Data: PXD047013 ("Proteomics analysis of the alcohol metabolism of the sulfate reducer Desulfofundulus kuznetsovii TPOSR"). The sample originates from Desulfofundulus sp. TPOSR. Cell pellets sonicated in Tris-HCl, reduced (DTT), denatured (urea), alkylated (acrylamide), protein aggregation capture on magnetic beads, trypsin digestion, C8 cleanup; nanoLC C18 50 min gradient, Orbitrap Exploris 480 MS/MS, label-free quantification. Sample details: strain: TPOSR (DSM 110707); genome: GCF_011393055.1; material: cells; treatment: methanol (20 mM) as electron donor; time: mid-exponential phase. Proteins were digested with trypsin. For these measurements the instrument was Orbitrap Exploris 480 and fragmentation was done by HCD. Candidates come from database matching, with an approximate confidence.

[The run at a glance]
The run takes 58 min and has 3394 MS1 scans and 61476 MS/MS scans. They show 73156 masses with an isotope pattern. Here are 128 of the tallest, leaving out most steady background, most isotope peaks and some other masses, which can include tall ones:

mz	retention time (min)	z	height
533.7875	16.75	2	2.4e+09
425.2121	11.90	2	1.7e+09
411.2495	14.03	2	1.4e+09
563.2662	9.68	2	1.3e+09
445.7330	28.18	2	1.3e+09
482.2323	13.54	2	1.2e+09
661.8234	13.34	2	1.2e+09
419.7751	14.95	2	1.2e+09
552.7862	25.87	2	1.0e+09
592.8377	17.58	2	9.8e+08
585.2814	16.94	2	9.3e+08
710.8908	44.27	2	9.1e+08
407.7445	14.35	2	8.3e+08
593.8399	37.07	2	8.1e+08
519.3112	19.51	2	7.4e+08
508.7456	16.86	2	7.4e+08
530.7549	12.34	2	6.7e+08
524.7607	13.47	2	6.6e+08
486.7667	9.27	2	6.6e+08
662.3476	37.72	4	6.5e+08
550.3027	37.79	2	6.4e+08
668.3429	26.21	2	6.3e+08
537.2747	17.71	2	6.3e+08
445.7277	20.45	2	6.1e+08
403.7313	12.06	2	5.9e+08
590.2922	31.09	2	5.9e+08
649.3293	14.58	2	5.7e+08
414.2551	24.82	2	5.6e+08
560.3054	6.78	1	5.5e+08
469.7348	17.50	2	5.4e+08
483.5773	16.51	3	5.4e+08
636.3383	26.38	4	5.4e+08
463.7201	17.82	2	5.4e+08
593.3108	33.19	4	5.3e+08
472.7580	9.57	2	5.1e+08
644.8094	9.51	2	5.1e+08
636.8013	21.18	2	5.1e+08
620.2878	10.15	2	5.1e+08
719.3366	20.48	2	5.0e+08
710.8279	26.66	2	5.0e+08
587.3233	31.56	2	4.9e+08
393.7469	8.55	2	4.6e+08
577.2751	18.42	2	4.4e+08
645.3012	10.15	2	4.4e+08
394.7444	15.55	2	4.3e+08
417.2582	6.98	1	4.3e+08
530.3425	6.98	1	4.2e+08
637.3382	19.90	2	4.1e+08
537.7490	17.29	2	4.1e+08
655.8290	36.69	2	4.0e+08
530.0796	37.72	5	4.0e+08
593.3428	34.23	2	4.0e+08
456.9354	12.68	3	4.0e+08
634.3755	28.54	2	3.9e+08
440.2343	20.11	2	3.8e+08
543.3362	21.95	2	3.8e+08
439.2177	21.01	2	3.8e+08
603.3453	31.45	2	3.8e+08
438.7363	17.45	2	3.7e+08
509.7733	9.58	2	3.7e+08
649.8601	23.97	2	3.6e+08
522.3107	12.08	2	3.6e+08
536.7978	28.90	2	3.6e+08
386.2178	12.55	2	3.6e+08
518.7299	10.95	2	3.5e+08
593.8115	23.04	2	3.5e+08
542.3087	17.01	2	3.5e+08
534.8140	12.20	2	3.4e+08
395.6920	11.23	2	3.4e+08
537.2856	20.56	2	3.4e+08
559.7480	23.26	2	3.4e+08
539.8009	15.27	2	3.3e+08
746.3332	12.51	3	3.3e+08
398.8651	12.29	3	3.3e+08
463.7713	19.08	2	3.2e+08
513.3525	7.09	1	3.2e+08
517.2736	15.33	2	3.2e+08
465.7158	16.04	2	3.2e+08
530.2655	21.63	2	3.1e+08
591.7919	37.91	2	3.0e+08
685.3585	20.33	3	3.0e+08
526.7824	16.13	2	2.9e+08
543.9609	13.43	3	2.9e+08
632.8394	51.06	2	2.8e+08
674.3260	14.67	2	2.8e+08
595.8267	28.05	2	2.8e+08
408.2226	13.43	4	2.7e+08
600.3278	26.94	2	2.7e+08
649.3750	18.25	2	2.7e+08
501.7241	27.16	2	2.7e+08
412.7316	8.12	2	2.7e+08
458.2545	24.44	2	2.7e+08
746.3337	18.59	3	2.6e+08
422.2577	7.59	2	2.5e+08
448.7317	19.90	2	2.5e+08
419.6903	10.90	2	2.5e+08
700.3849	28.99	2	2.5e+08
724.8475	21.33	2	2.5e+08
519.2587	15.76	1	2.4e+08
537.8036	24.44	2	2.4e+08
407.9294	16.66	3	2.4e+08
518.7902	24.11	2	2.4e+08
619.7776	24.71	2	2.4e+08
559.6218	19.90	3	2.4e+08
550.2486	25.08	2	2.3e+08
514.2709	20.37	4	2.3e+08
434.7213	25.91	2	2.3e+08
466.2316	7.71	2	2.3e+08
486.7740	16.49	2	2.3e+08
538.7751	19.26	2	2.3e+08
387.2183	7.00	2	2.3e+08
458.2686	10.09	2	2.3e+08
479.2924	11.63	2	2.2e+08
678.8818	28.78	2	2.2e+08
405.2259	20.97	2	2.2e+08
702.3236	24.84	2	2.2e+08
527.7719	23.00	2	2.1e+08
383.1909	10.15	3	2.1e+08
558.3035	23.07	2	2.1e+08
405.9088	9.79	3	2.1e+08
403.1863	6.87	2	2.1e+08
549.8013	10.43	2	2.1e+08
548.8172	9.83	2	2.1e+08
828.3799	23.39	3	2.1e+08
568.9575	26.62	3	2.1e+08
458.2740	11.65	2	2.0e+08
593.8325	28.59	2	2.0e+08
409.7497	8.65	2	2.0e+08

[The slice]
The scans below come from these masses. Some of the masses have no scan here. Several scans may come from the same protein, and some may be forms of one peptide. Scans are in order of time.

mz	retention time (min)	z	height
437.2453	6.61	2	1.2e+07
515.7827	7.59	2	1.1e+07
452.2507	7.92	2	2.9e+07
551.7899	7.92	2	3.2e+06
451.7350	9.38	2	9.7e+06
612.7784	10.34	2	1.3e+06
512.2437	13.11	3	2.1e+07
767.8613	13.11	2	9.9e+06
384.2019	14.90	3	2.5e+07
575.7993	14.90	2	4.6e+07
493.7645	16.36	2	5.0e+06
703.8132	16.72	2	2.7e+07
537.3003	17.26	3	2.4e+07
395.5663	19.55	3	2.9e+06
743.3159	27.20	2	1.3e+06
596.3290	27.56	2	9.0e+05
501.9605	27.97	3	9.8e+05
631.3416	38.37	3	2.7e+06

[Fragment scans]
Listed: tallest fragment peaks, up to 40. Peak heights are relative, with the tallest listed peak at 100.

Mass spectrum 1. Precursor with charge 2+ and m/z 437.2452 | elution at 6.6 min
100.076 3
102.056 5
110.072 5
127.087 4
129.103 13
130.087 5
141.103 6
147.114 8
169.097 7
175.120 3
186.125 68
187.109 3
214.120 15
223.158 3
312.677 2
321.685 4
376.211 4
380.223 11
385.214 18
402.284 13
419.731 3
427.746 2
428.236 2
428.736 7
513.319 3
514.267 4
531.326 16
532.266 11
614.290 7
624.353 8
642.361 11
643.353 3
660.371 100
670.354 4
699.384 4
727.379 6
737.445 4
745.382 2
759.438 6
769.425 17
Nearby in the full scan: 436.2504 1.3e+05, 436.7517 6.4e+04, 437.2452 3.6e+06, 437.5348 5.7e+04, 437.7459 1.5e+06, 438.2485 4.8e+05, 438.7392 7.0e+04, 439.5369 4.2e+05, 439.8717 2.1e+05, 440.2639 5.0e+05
Candidate: NVEEVRK (confidence 99%)
Peaks accounted for: 660.371 -> y5, 186.125 -> a2, 531.326 -> y4, 214.120 -> b2, 129.103 -> y1-18, 402.284 -> y3, 642.361 -> y5-18, 380.223 -> y6^2, 147.114 -> y1, 428.736 -> precursor-17^2, 727.379 -> b6, 759.438 -> y6, 102.056 -> E immonium, 130.087 -> y1-17, 699.384 -> a6, 321.685 -> y5-18^2, 514.267 -> int. EEVR, 513.319 -> y4-18, 428.236 -> precursor-18^2

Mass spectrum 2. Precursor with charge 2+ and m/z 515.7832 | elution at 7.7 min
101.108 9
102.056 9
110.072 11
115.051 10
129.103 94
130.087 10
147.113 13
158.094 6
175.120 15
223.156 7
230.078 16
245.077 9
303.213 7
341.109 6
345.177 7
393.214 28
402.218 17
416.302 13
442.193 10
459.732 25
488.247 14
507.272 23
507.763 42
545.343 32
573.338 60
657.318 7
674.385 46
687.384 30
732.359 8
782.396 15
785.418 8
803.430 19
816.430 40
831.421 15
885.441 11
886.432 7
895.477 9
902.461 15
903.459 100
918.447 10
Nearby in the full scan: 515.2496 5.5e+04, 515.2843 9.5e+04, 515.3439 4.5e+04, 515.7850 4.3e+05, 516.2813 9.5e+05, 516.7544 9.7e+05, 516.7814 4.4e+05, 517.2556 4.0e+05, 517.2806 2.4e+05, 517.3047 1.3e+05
Candidate: KAVEDGGLNK (confidence 90%)
Peaks accounted for: 129.103 -> y1-18, 507.272 -> precursor-17^2, 902.461 -> y9, 831.421 -> y8, 147.113 -> y1, 885.441 -> y9-17, 130.087 -> y1-17, 101.108 -> a1, 102.056 -> E immonium, 732.359 -> y7, 657.318 -> b7

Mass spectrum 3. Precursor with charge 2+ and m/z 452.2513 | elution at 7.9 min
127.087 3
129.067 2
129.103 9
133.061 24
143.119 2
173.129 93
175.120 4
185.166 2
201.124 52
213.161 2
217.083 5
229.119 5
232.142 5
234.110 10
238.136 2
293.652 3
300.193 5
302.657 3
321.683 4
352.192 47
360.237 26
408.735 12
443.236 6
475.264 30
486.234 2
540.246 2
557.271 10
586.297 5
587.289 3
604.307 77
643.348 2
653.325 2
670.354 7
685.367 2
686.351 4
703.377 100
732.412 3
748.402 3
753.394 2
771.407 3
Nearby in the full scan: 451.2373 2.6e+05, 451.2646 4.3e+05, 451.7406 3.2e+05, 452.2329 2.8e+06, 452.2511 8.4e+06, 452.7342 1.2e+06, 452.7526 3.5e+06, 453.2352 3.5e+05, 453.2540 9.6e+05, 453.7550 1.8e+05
Candidate: SLVEDKGR (confidence 99%)
Peaks accounted for: 703.377 -> y6, 173.129 -> a2, 604.307 -> y5, 201.124 -> b2, 352.192 -> y6^2, 475.264 -> y4, 360.237 -> y3, 408.735 -> y7^2, 300.193 -> b3, 586.297 -> y5-18, 232.142 -> y2, 229.119 -> int. VE, 686.351 -> y6-17, 175.120 -> y1, 302.657 -> y5^2, 293.652 -> y5-18^2, 185.166 -> int. LV-28, 213.161 -> int. LV, 685.367 -> y6-18, 238.136 -> y4^2

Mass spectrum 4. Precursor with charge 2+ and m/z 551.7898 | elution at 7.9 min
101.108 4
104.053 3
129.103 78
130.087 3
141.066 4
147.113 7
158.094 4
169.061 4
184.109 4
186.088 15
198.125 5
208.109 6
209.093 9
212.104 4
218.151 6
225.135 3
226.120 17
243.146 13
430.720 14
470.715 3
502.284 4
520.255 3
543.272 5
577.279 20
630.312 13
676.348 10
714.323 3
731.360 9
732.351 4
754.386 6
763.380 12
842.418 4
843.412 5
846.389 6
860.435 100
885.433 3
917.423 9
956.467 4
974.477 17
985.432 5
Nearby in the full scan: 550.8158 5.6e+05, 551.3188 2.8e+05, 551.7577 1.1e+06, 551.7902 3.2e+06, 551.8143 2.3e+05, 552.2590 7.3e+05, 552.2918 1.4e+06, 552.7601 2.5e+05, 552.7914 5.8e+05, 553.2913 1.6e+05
Candidate: KNPSVGGNMAK (confidence 99%)
Peaks accounted for: 860.435 -> y9, 129.103 -> y1-18, 577.279 -> y6, 226.120 -> b2-17, 974.477 -> y10, 430.720 -> y9^2, 243.146 -> b2, 763.380 -> y8, 676.348 -> y7, 147.113 -> y1, 218.151 -> y2, 754.386 -> b8, 843.412 -> y9-17, 543.272 -> precursor-17^2, 956.467 -> b10, 184.109 -> int. NP-28, 101.108 -> a1, 842.418 -> y9-18, 212.104 -> int. NP, 520.255 -> y5, 130.087 -> y1-17, 104.053 -> M immonium, 225.135 -> b2-18, 885.433 -> b9

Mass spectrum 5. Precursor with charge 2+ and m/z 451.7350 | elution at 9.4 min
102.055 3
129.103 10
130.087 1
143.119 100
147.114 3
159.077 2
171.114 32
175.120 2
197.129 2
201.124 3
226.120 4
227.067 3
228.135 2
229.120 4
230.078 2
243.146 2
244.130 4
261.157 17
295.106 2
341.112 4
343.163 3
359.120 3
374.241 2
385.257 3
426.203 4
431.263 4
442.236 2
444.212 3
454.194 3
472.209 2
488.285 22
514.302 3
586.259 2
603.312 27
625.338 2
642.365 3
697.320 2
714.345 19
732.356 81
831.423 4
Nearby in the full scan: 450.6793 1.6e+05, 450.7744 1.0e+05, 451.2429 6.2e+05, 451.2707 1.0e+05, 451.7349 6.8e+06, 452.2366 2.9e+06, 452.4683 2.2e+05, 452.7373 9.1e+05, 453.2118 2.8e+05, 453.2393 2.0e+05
Relative to scan 2, this peptide measures about 128.10 Da lighter. Shared peaks include that scan's y1, y7 and y8.
Candidate: AVEDGGLNK (confidence 99%)
Peaks accounted for: 143.119 -> a2, 732.356 -> y7, 171.114 -> b2, 603.312 -> y6, 488.285 -> y5, 714.345 -> y7-18, 261.157 -> y2, 129.103 -> y1-18, 244.130 -> y2-17, 431.263 -> y4, 229.120 -> int. VE, 831.423 -> y8, 147.114 -> y1, 201.124 -> int. VE-28, 454.194 -> b5-18, 102.055 -> E immonium, 444.212 -> a5, 359.120 -> int. EDGG, 343.163 -> int. DGGL, 374.241 -> y3, 228.135 -> int. LN, 472.209 -> b5, 230.078 -> int. DGG, 243.146 -> y2-18, 130.087 -> y1-17

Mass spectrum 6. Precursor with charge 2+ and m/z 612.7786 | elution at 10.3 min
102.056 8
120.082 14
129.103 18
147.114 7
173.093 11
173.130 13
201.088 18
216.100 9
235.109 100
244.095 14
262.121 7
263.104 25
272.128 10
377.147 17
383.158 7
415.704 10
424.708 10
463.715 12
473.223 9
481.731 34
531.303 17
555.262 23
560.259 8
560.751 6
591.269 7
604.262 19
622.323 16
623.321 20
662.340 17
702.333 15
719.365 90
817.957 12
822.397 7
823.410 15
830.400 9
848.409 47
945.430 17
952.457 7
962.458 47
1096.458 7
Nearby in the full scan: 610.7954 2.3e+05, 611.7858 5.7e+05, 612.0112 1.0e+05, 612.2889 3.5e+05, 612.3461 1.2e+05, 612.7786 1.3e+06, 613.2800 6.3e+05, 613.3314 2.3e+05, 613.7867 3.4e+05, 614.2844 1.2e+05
Candidate: DFNEGMNNRK (confidence 99%)
Peaks accounted for: 235.109 -> a2, 719.365 -> y6, 962.458 -> y8, 848.409 -> y7, 481.731 -> y8^2, 263.104 -> b2, 555.262 -> y9^2, 604.262 -> precursor-17^2, 129.103 -> y1-18, 945.430 -> y8-17, 377.147 -> b3, 662.340 -> y5, 531.303 -> y4, 702.333 -> y6-17, 244.095 -> int. NE, 120.082 -> F immonium, 415.704 -> y7-18^2, 424.708 -> y7^2, 830.400 -> y7-18, 216.100 -> int. NE-28, 102.056 -> E immonium, 147.114 -> y1, 262.121 -> int. FN

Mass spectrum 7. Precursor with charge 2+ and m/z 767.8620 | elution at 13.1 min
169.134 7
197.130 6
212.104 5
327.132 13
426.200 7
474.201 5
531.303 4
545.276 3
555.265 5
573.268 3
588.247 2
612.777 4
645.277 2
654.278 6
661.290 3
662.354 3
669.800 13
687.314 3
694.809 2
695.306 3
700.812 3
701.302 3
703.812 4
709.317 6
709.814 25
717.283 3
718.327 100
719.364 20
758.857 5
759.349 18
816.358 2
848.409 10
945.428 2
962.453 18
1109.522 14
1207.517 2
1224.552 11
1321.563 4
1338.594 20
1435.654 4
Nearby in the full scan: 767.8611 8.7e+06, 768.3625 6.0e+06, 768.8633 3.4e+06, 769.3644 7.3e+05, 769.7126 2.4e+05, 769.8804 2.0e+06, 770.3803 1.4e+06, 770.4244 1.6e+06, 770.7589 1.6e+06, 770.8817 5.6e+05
Relative to scan 6, the neutral mass is about 310.17 Da heavier. Shared peaks include scan 6's y4, y6, y7, y8 and y9^2. Moved by the same mass: that scan's b2 to 573.268 (b5 here), b3 to 687.314 (b6 here).
Candidate: VPNDFNEGMNNRK (confidence 99%)
Peaks accounted for: 718.327 -> y12^2, 709.814 -> y12-17^2, 719.364 -> y6, 1338.594 -> y11, 962.453 -> y8, 759.349 -> precursor-17^2, 1109.522 -> y9, 669.800 -> y11^2, 327.132 -> int. PND, 1224.552 -> y10, 848.409 -> y7, 169.134 -> a2, 426.200 -> b4, 197.130 -> b2, 709.317 -> y12-18^2, 758.857 -> precursor-18^2, 212.104 -> int. PN, 474.201 -> int. PNDF, 555.265 -> y9^2, 612.777 -> y10^2, 531.303 -> y4, 1435.654 -> y12, 1321.563 -> y11-17, 573.268 -> b5, 545.276 -> a5, 661.290 -> y11-17^2, 695.306 -> b12^2 M+1, 687.314 -> b6, 816.358 -> b7, 694.809 -> b12^2, 945.428 -> y8-17, 588.247 -> int. PNDFN, 1207.517 -> y10-17

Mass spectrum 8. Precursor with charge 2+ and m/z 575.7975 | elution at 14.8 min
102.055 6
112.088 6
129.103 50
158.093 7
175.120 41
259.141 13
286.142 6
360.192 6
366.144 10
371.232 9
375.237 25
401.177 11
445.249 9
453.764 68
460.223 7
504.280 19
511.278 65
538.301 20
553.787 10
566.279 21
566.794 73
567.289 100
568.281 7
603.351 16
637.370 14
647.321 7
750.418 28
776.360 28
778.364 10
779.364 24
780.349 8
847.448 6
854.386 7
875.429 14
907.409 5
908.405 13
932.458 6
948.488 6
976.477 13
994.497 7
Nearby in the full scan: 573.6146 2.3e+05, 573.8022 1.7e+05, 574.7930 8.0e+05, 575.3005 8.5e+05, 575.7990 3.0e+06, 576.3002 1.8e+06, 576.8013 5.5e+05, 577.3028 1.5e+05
Candidate: EDRFVEVTR (confidence 99%)
Peaks accounted for: 567.289 -> precursor-17^2, 566.794 -> precursor-18^2, 453.764 -> y7^2, 511.278 -> y8^2, 175.120 -> y1, 776.360 -> b6, 750.418 -> y6, 375.237 -> y3, 504.280 -> y4, 603.351 -> y5, 875.429 -> b7, 259.141 -> y2-17, 976.477 -> b8, 401.177 -> b3, 445.249 -> y7-17^2, 158.093 -> y1-17, 647.321 -> b5, 102.055 -> a1, 948.488 -> a8, 112.088 -> R-17 immonium

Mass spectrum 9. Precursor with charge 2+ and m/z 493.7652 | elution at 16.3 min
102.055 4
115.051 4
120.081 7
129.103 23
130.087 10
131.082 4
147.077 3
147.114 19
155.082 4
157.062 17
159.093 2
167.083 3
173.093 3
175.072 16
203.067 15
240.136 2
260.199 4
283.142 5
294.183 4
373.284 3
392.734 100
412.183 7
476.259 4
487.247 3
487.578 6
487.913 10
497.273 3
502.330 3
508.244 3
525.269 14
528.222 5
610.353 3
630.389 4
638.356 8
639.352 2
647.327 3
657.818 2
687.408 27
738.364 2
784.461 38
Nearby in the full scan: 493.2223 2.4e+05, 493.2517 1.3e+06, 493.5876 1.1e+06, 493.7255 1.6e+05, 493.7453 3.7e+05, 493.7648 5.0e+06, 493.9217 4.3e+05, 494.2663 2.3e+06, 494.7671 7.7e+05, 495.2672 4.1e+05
Candidate: SDPGQELIK (confidence 99%)
Peaks accounted for: 392.734 -> y7^2, 784.461 -> y7, 687.408 -> y6, 129.103 -> y1-18, 147.114 -> y1, 175.072 -> a2, 203.067 -> b2, 525.269 -> int. PGQEL, 130.087 -> y1-17, 638.356 -> int. PGQELI, 412.183 -> int. PGQE, 283.142 -> int. PGQ, 630.389 -> y5, 102.055 -> E immonium, 260.199 -> y2, 155.082 -> int. PG, 502.330 -> y4, 373.284 -> y3

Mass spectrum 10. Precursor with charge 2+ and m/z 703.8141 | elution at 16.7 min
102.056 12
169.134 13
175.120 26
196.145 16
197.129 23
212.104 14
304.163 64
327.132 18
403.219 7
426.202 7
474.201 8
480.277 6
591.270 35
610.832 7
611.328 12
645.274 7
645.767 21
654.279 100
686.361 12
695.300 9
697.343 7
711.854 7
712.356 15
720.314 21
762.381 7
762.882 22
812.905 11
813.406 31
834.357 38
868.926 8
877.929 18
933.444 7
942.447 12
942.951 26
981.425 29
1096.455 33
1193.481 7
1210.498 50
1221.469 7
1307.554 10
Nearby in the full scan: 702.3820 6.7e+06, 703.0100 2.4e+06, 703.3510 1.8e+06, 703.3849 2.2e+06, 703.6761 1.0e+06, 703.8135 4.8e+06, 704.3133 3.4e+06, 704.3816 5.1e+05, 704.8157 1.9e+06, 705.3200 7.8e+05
Against scan 7, this peptide measures about 128.10 Da lighter. The peaks in common include scan 7's b2 and b4. Moved by the same mass: scan 7's y6 to 591.270 (y5 here), y7 to 720.314 (y6 here), y8 to 834.357 (y7 here), y9 to 981.425 (y8 here), y10 to 1096.455 (y9 here).
Candidate: VPNDFNEGMNNR (confidence 99%)
Peaks accounted for: 654.279 -> y11^2, 1210.498 -> y10, 834.357 -> y7, 591.270 -> y5, 1096.455 -> y9, 981.425 -> y8, 175.120 -> y1, 197.129 -> b2, 720.314 -> y6, 645.767 -> y11-17^2, 327.132 -> int. PND, 212.104 -> int. PN, 169.134 -> a2, 102.056 -> E immonium, 1307.554 -> y11, 695.300 -> precursor-17^2, 474.201 -> int. PNDF, 645.274 -> y11-18^2, 1193.481 -> y10-17, 426.202 -> b4

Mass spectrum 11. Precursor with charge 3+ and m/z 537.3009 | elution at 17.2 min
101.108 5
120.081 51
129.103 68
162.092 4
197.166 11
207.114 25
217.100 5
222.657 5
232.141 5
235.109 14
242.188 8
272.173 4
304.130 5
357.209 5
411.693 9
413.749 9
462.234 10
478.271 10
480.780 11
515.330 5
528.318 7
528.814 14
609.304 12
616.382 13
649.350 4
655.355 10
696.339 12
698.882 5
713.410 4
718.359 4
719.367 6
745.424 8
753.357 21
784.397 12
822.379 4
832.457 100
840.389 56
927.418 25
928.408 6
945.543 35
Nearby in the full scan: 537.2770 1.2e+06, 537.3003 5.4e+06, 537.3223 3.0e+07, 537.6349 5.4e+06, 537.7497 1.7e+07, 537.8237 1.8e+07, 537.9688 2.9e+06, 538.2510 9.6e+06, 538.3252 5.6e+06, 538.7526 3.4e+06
Candidate: GRVGAVDELPGDRLR (confidence 90%)
Peaks accounted for: 784.397 -> b8, 478.271 -> y8^2, 655.355 -> b7, 413.749 -> y7^2, 357.209 -> y6^2, 698.882 -> y13^2, 222.657 -> y3^2, 649.350 -> y12^2, 713.410 -> y6
Probable co-eluting peptide: FSSGSFTEGR (2+, m/z 537.75): 232.141 -> y2, 235.109 -> b2, 462.234 -> y4, 609.304 -> y5, 696.339 -> y6, 753.357 -> y7, 840.389 -> y8, 927.418 -> y9

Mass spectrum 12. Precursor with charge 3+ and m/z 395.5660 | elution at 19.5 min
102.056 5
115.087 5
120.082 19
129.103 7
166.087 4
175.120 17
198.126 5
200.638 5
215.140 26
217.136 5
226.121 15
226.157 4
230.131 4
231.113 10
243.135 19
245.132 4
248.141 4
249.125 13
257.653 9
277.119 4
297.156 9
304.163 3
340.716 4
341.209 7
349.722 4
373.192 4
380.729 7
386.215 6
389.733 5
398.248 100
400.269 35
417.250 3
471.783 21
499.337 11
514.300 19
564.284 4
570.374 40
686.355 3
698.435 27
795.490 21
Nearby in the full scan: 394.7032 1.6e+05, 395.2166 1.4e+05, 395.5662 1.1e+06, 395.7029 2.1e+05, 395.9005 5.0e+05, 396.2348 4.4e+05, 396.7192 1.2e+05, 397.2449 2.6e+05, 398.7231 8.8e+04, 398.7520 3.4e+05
Candidate: IEFPQAVPKR (confidence 99%)
Peaks accounted for: 398.248 -> y7^2, 570.374 -> y5, 400.269 -> y3, 698.435 -> y6, 215.140 -> a2, 795.490 -> y7, 471.783 -> y8^2, 120.082 -> F immonium, 243.135 -> b2, 175.120 -> y1, 226.121 -> int. PQ, 249.125 -> int. EF-28, 499.337 -> y4, 297.156 -> int. PQA, 341.209 -> y6-17^2, 198.126 -> int. PQ-28, 102.056 -> E immonium, 217.136 -> int. FP-28, 389.733 -> y7-17^2, 200.638 -> y3^2, 245.132 -> int. FP, 373.192 -> int. FPQ, 349.722 -> y6^2, 277.119 -> int. EF, 226.157 -> int. PK, 686.355 -> b6

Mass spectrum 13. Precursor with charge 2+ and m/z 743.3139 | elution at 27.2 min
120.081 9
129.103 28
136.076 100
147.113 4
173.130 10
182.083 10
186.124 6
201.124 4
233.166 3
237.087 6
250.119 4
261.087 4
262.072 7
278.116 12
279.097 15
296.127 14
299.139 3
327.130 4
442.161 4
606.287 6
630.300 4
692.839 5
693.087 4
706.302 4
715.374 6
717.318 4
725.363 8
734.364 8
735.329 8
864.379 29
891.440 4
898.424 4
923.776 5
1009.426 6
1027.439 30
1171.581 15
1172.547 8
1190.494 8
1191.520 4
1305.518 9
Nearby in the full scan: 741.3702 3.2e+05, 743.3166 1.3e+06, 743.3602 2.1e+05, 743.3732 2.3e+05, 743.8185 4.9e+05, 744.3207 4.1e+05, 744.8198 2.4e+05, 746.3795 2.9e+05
Candidate: TGGKDFEEYYNY (confidence 99%)
Peaks accounted for: 136.076 -> Y immonium, 1027.439 -> b9, 864.379 -> b8, 279.097 -> y2-17, 296.127 -> y2, 278.116 -> y2-18, 182.083 -> y1, 120.081 -> F immonium, 1190.494 -> b10, 735.329 -> b7, 1009.426 -> b9-18, 606.287 -> b6, 186.124 -> int. GK, 717.318 -> b7-18, 442.161 -> y3-17

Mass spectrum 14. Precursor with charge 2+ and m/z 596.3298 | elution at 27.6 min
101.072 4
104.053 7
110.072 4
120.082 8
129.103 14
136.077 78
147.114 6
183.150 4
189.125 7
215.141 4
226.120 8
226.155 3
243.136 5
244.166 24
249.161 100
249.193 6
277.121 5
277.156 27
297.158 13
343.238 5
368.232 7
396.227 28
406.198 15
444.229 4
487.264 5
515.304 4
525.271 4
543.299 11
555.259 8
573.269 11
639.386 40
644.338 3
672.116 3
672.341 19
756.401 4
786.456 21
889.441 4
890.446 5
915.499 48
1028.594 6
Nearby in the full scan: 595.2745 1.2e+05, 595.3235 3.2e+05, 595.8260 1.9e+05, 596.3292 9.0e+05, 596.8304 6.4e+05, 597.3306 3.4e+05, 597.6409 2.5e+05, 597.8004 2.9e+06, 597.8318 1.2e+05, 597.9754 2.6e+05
Candidate: YIEFPQAVPK (confidence 99%)
Peaks accounted for: 249.161 -> a2, 136.077 -> Y immonium, 915.499 -> y8, 639.386 -> y6, 396.227 -> int. PQAV, 277.156 -> b2, 244.166 -> y2, 786.456 -> y7, 406.198 -> b3, 129.103 -> y1-18, 297.158 -> int. PQA, 120.082 -> F immonium, 226.120 -> int. PQ, 147.114 -> y1, 1028.594 -> y9, 243.136 -> int. IE, 343.238 -> y3, 277.121 -> int. EF, 215.141 -> int. IE-28, 444.229 -> int. FPQA, 101.072 -> Q immonium, 226.155 -> y2-18

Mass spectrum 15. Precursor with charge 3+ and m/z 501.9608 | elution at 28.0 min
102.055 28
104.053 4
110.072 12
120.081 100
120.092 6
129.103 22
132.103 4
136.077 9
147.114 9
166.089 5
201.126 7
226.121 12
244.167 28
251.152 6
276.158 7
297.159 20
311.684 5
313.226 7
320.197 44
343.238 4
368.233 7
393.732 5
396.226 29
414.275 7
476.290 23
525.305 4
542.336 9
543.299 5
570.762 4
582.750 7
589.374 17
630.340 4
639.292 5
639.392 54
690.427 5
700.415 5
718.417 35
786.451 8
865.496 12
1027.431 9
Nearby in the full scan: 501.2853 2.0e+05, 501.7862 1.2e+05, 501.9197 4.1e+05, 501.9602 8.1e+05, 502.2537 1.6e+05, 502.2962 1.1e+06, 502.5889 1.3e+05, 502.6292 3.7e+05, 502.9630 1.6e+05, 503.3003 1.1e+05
Relative to scan 14, this peptide measures about 312.22 Da heavier. Shared peaks include that scan's y1, y2, y3, y6 and y7. Shifted by that mass: that scan's b2 to 589.374 (b5 here), b3 to 718.417 (b6 here).
Candidate: KAIYIEFPQAVPK (confidence 99%)
Peaks accounted for: 120.081 -> F immonium, 639.392 -> y6, 320.197 -> y6^2, 718.417 -> b6, 396.226 -> int. PQAV, 102.055 -> E immonium, 244.167 -> y2, 476.290 -> b4, 129.103 -> y1-18, 297.159 -> int. PQA, 589.374 -> b5, 226.121 -> int. PQ, 865.496 -> b7, 147.114 -> y1, 136.077 -> Y immonium, 542.336 -> y5, 786.451 -> y7, 313.226 -> b3, 414.275 -> y4, 311.684 -> y6-17^2, 393.732 -> y7^2, 700.415 -> b6-18, 690.427 -> a6, 525.305 -> y5-17, 343.238 -> y3

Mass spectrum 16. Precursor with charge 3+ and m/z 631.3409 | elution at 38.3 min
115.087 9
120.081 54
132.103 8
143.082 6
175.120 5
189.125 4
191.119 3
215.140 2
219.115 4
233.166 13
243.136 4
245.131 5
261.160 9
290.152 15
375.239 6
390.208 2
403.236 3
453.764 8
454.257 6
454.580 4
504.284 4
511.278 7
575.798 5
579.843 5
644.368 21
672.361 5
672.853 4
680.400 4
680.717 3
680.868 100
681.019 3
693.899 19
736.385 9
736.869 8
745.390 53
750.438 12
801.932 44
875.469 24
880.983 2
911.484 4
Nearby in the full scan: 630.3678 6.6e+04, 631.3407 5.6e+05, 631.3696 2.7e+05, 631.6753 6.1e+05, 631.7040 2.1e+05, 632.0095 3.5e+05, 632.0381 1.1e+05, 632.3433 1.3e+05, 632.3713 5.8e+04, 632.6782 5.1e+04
Compared with scan 8, this peptide measures about 741.42 Da heavier. The peaks in common include scan 8's y1, y3, y4, y7^2 and y8^2.
Candidate: AAFLEPLEDRFVEVTR (confidence 99%)
Peaks accounted for: 680.868 -> y11^2, 120.081 -> F immonium, 745.390 -> y12^2, 801.932 -> y13^2, 875.469 -> y14^2, 290.152 -> b3, 233.166 -> int. FL-28, 736.385 -> y12-18^2, 115.087 -> a2, 261.160 -> int. FL, 453.764 -> y7^2, 511.278 -> y8^2, 375.239 -> y3, 143.082 -> b2, 672.361 -> y11-17^2, 575.798 -> y9^2, 175.120 -> y1, 504.284 -> y4, 243.136 -> int. LE, 219.115 -> int. AF, 403.236 -> b4, 191.119 -> int. AF-28, 390.208 -> int. FLE, 215.140 -> int. LE-28

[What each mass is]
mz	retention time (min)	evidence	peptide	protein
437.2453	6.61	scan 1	NVEEVRK	a variant or close relative of 4Fe-4S dicluster domain-containing protein (A0A6N7ISM0)
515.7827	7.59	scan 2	KAVEDGGLNK	4Fe-4S dicluster domain-containing protein (A0A6N7ISM0)
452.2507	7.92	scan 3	SLVEDKGR	a variant or close relative of 4Fe-4S dicluster domain-containing protein (A0A6N7ISM0)
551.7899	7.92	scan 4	KNPSVGGNMAK	4Fe-4S dicluster domain-containing protein (A0A6N7ISM0)
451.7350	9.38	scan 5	AVEDGGLNK	4Fe-4S dicluster domain-containing protein (A0A6N7ISM0)
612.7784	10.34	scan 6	DFNEGMNNRK	4Fe-4S dicluster domain-containing protein (A0A6N7ISM0)
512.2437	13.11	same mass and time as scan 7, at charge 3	VPNDFNEGMNNRK	4Fe-4S dicluster domain-containing protein (A0A6N7ISM0)
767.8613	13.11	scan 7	VPNDFNEGMNNRK	4Fe-4S dicluster domain-containing protein (A0A6N7ISM0)
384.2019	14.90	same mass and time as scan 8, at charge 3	EDRFVEVTR	a variant or close relative of 4Fe-4S dicluster domain-containing protein (A0A6N7ISM0)
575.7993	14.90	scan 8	EDRFVEVTR	a variant or close relative of 4Fe-4S dicluster domain-containing protein (A0A6N7ISM0)
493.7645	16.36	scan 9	SDPGQELIK	4Fe-4S dicluster domain-containing protein (A0A6N7ISM0)
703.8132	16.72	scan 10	VPNDFNEGMNNR	4Fe-4S dicluster domain-containing protein (A0A6N7ISM0)
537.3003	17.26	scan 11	GRVGAVDELPGDRLR	4Fe-4S dicluster domain-containing protein (A0A6N7ISM0)
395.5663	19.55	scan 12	IEFPQAVPKR	4Fe-4S dicluster domain-containing protein (A0A6N7ISM0)
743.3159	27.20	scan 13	TGGKDFEEYYNY	a variant or close relative of 4Fe-4S dicluster domain-containing protein (A0A6N7ISM0)
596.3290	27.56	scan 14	YIEFPQAVPK	4Fe-4S dicluster domain-containing protein (A0A6N7ISM0)
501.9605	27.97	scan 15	KAIYIEFPQAVPK	4Fe-4S dicluster domain-containing protein (A0A6N7ISM0)
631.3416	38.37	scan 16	AAFLEPLEDRFVEVTR	a variant or close relative of 4Fe-4S dicluster domain-containing protein (A0A6N7ISM0)

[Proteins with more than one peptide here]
- Scans 1, 2, 3, 4, 5, 6, 7, 8, 9, 10, 11, 12, 13, 14, 15 and 16: 16 peptides of 4Fe-4S dicluster domain-containing protein (GFC01_12465, A0A6N7ISM0, Desulfofundulus thermobenzoicus) or of its close relatives.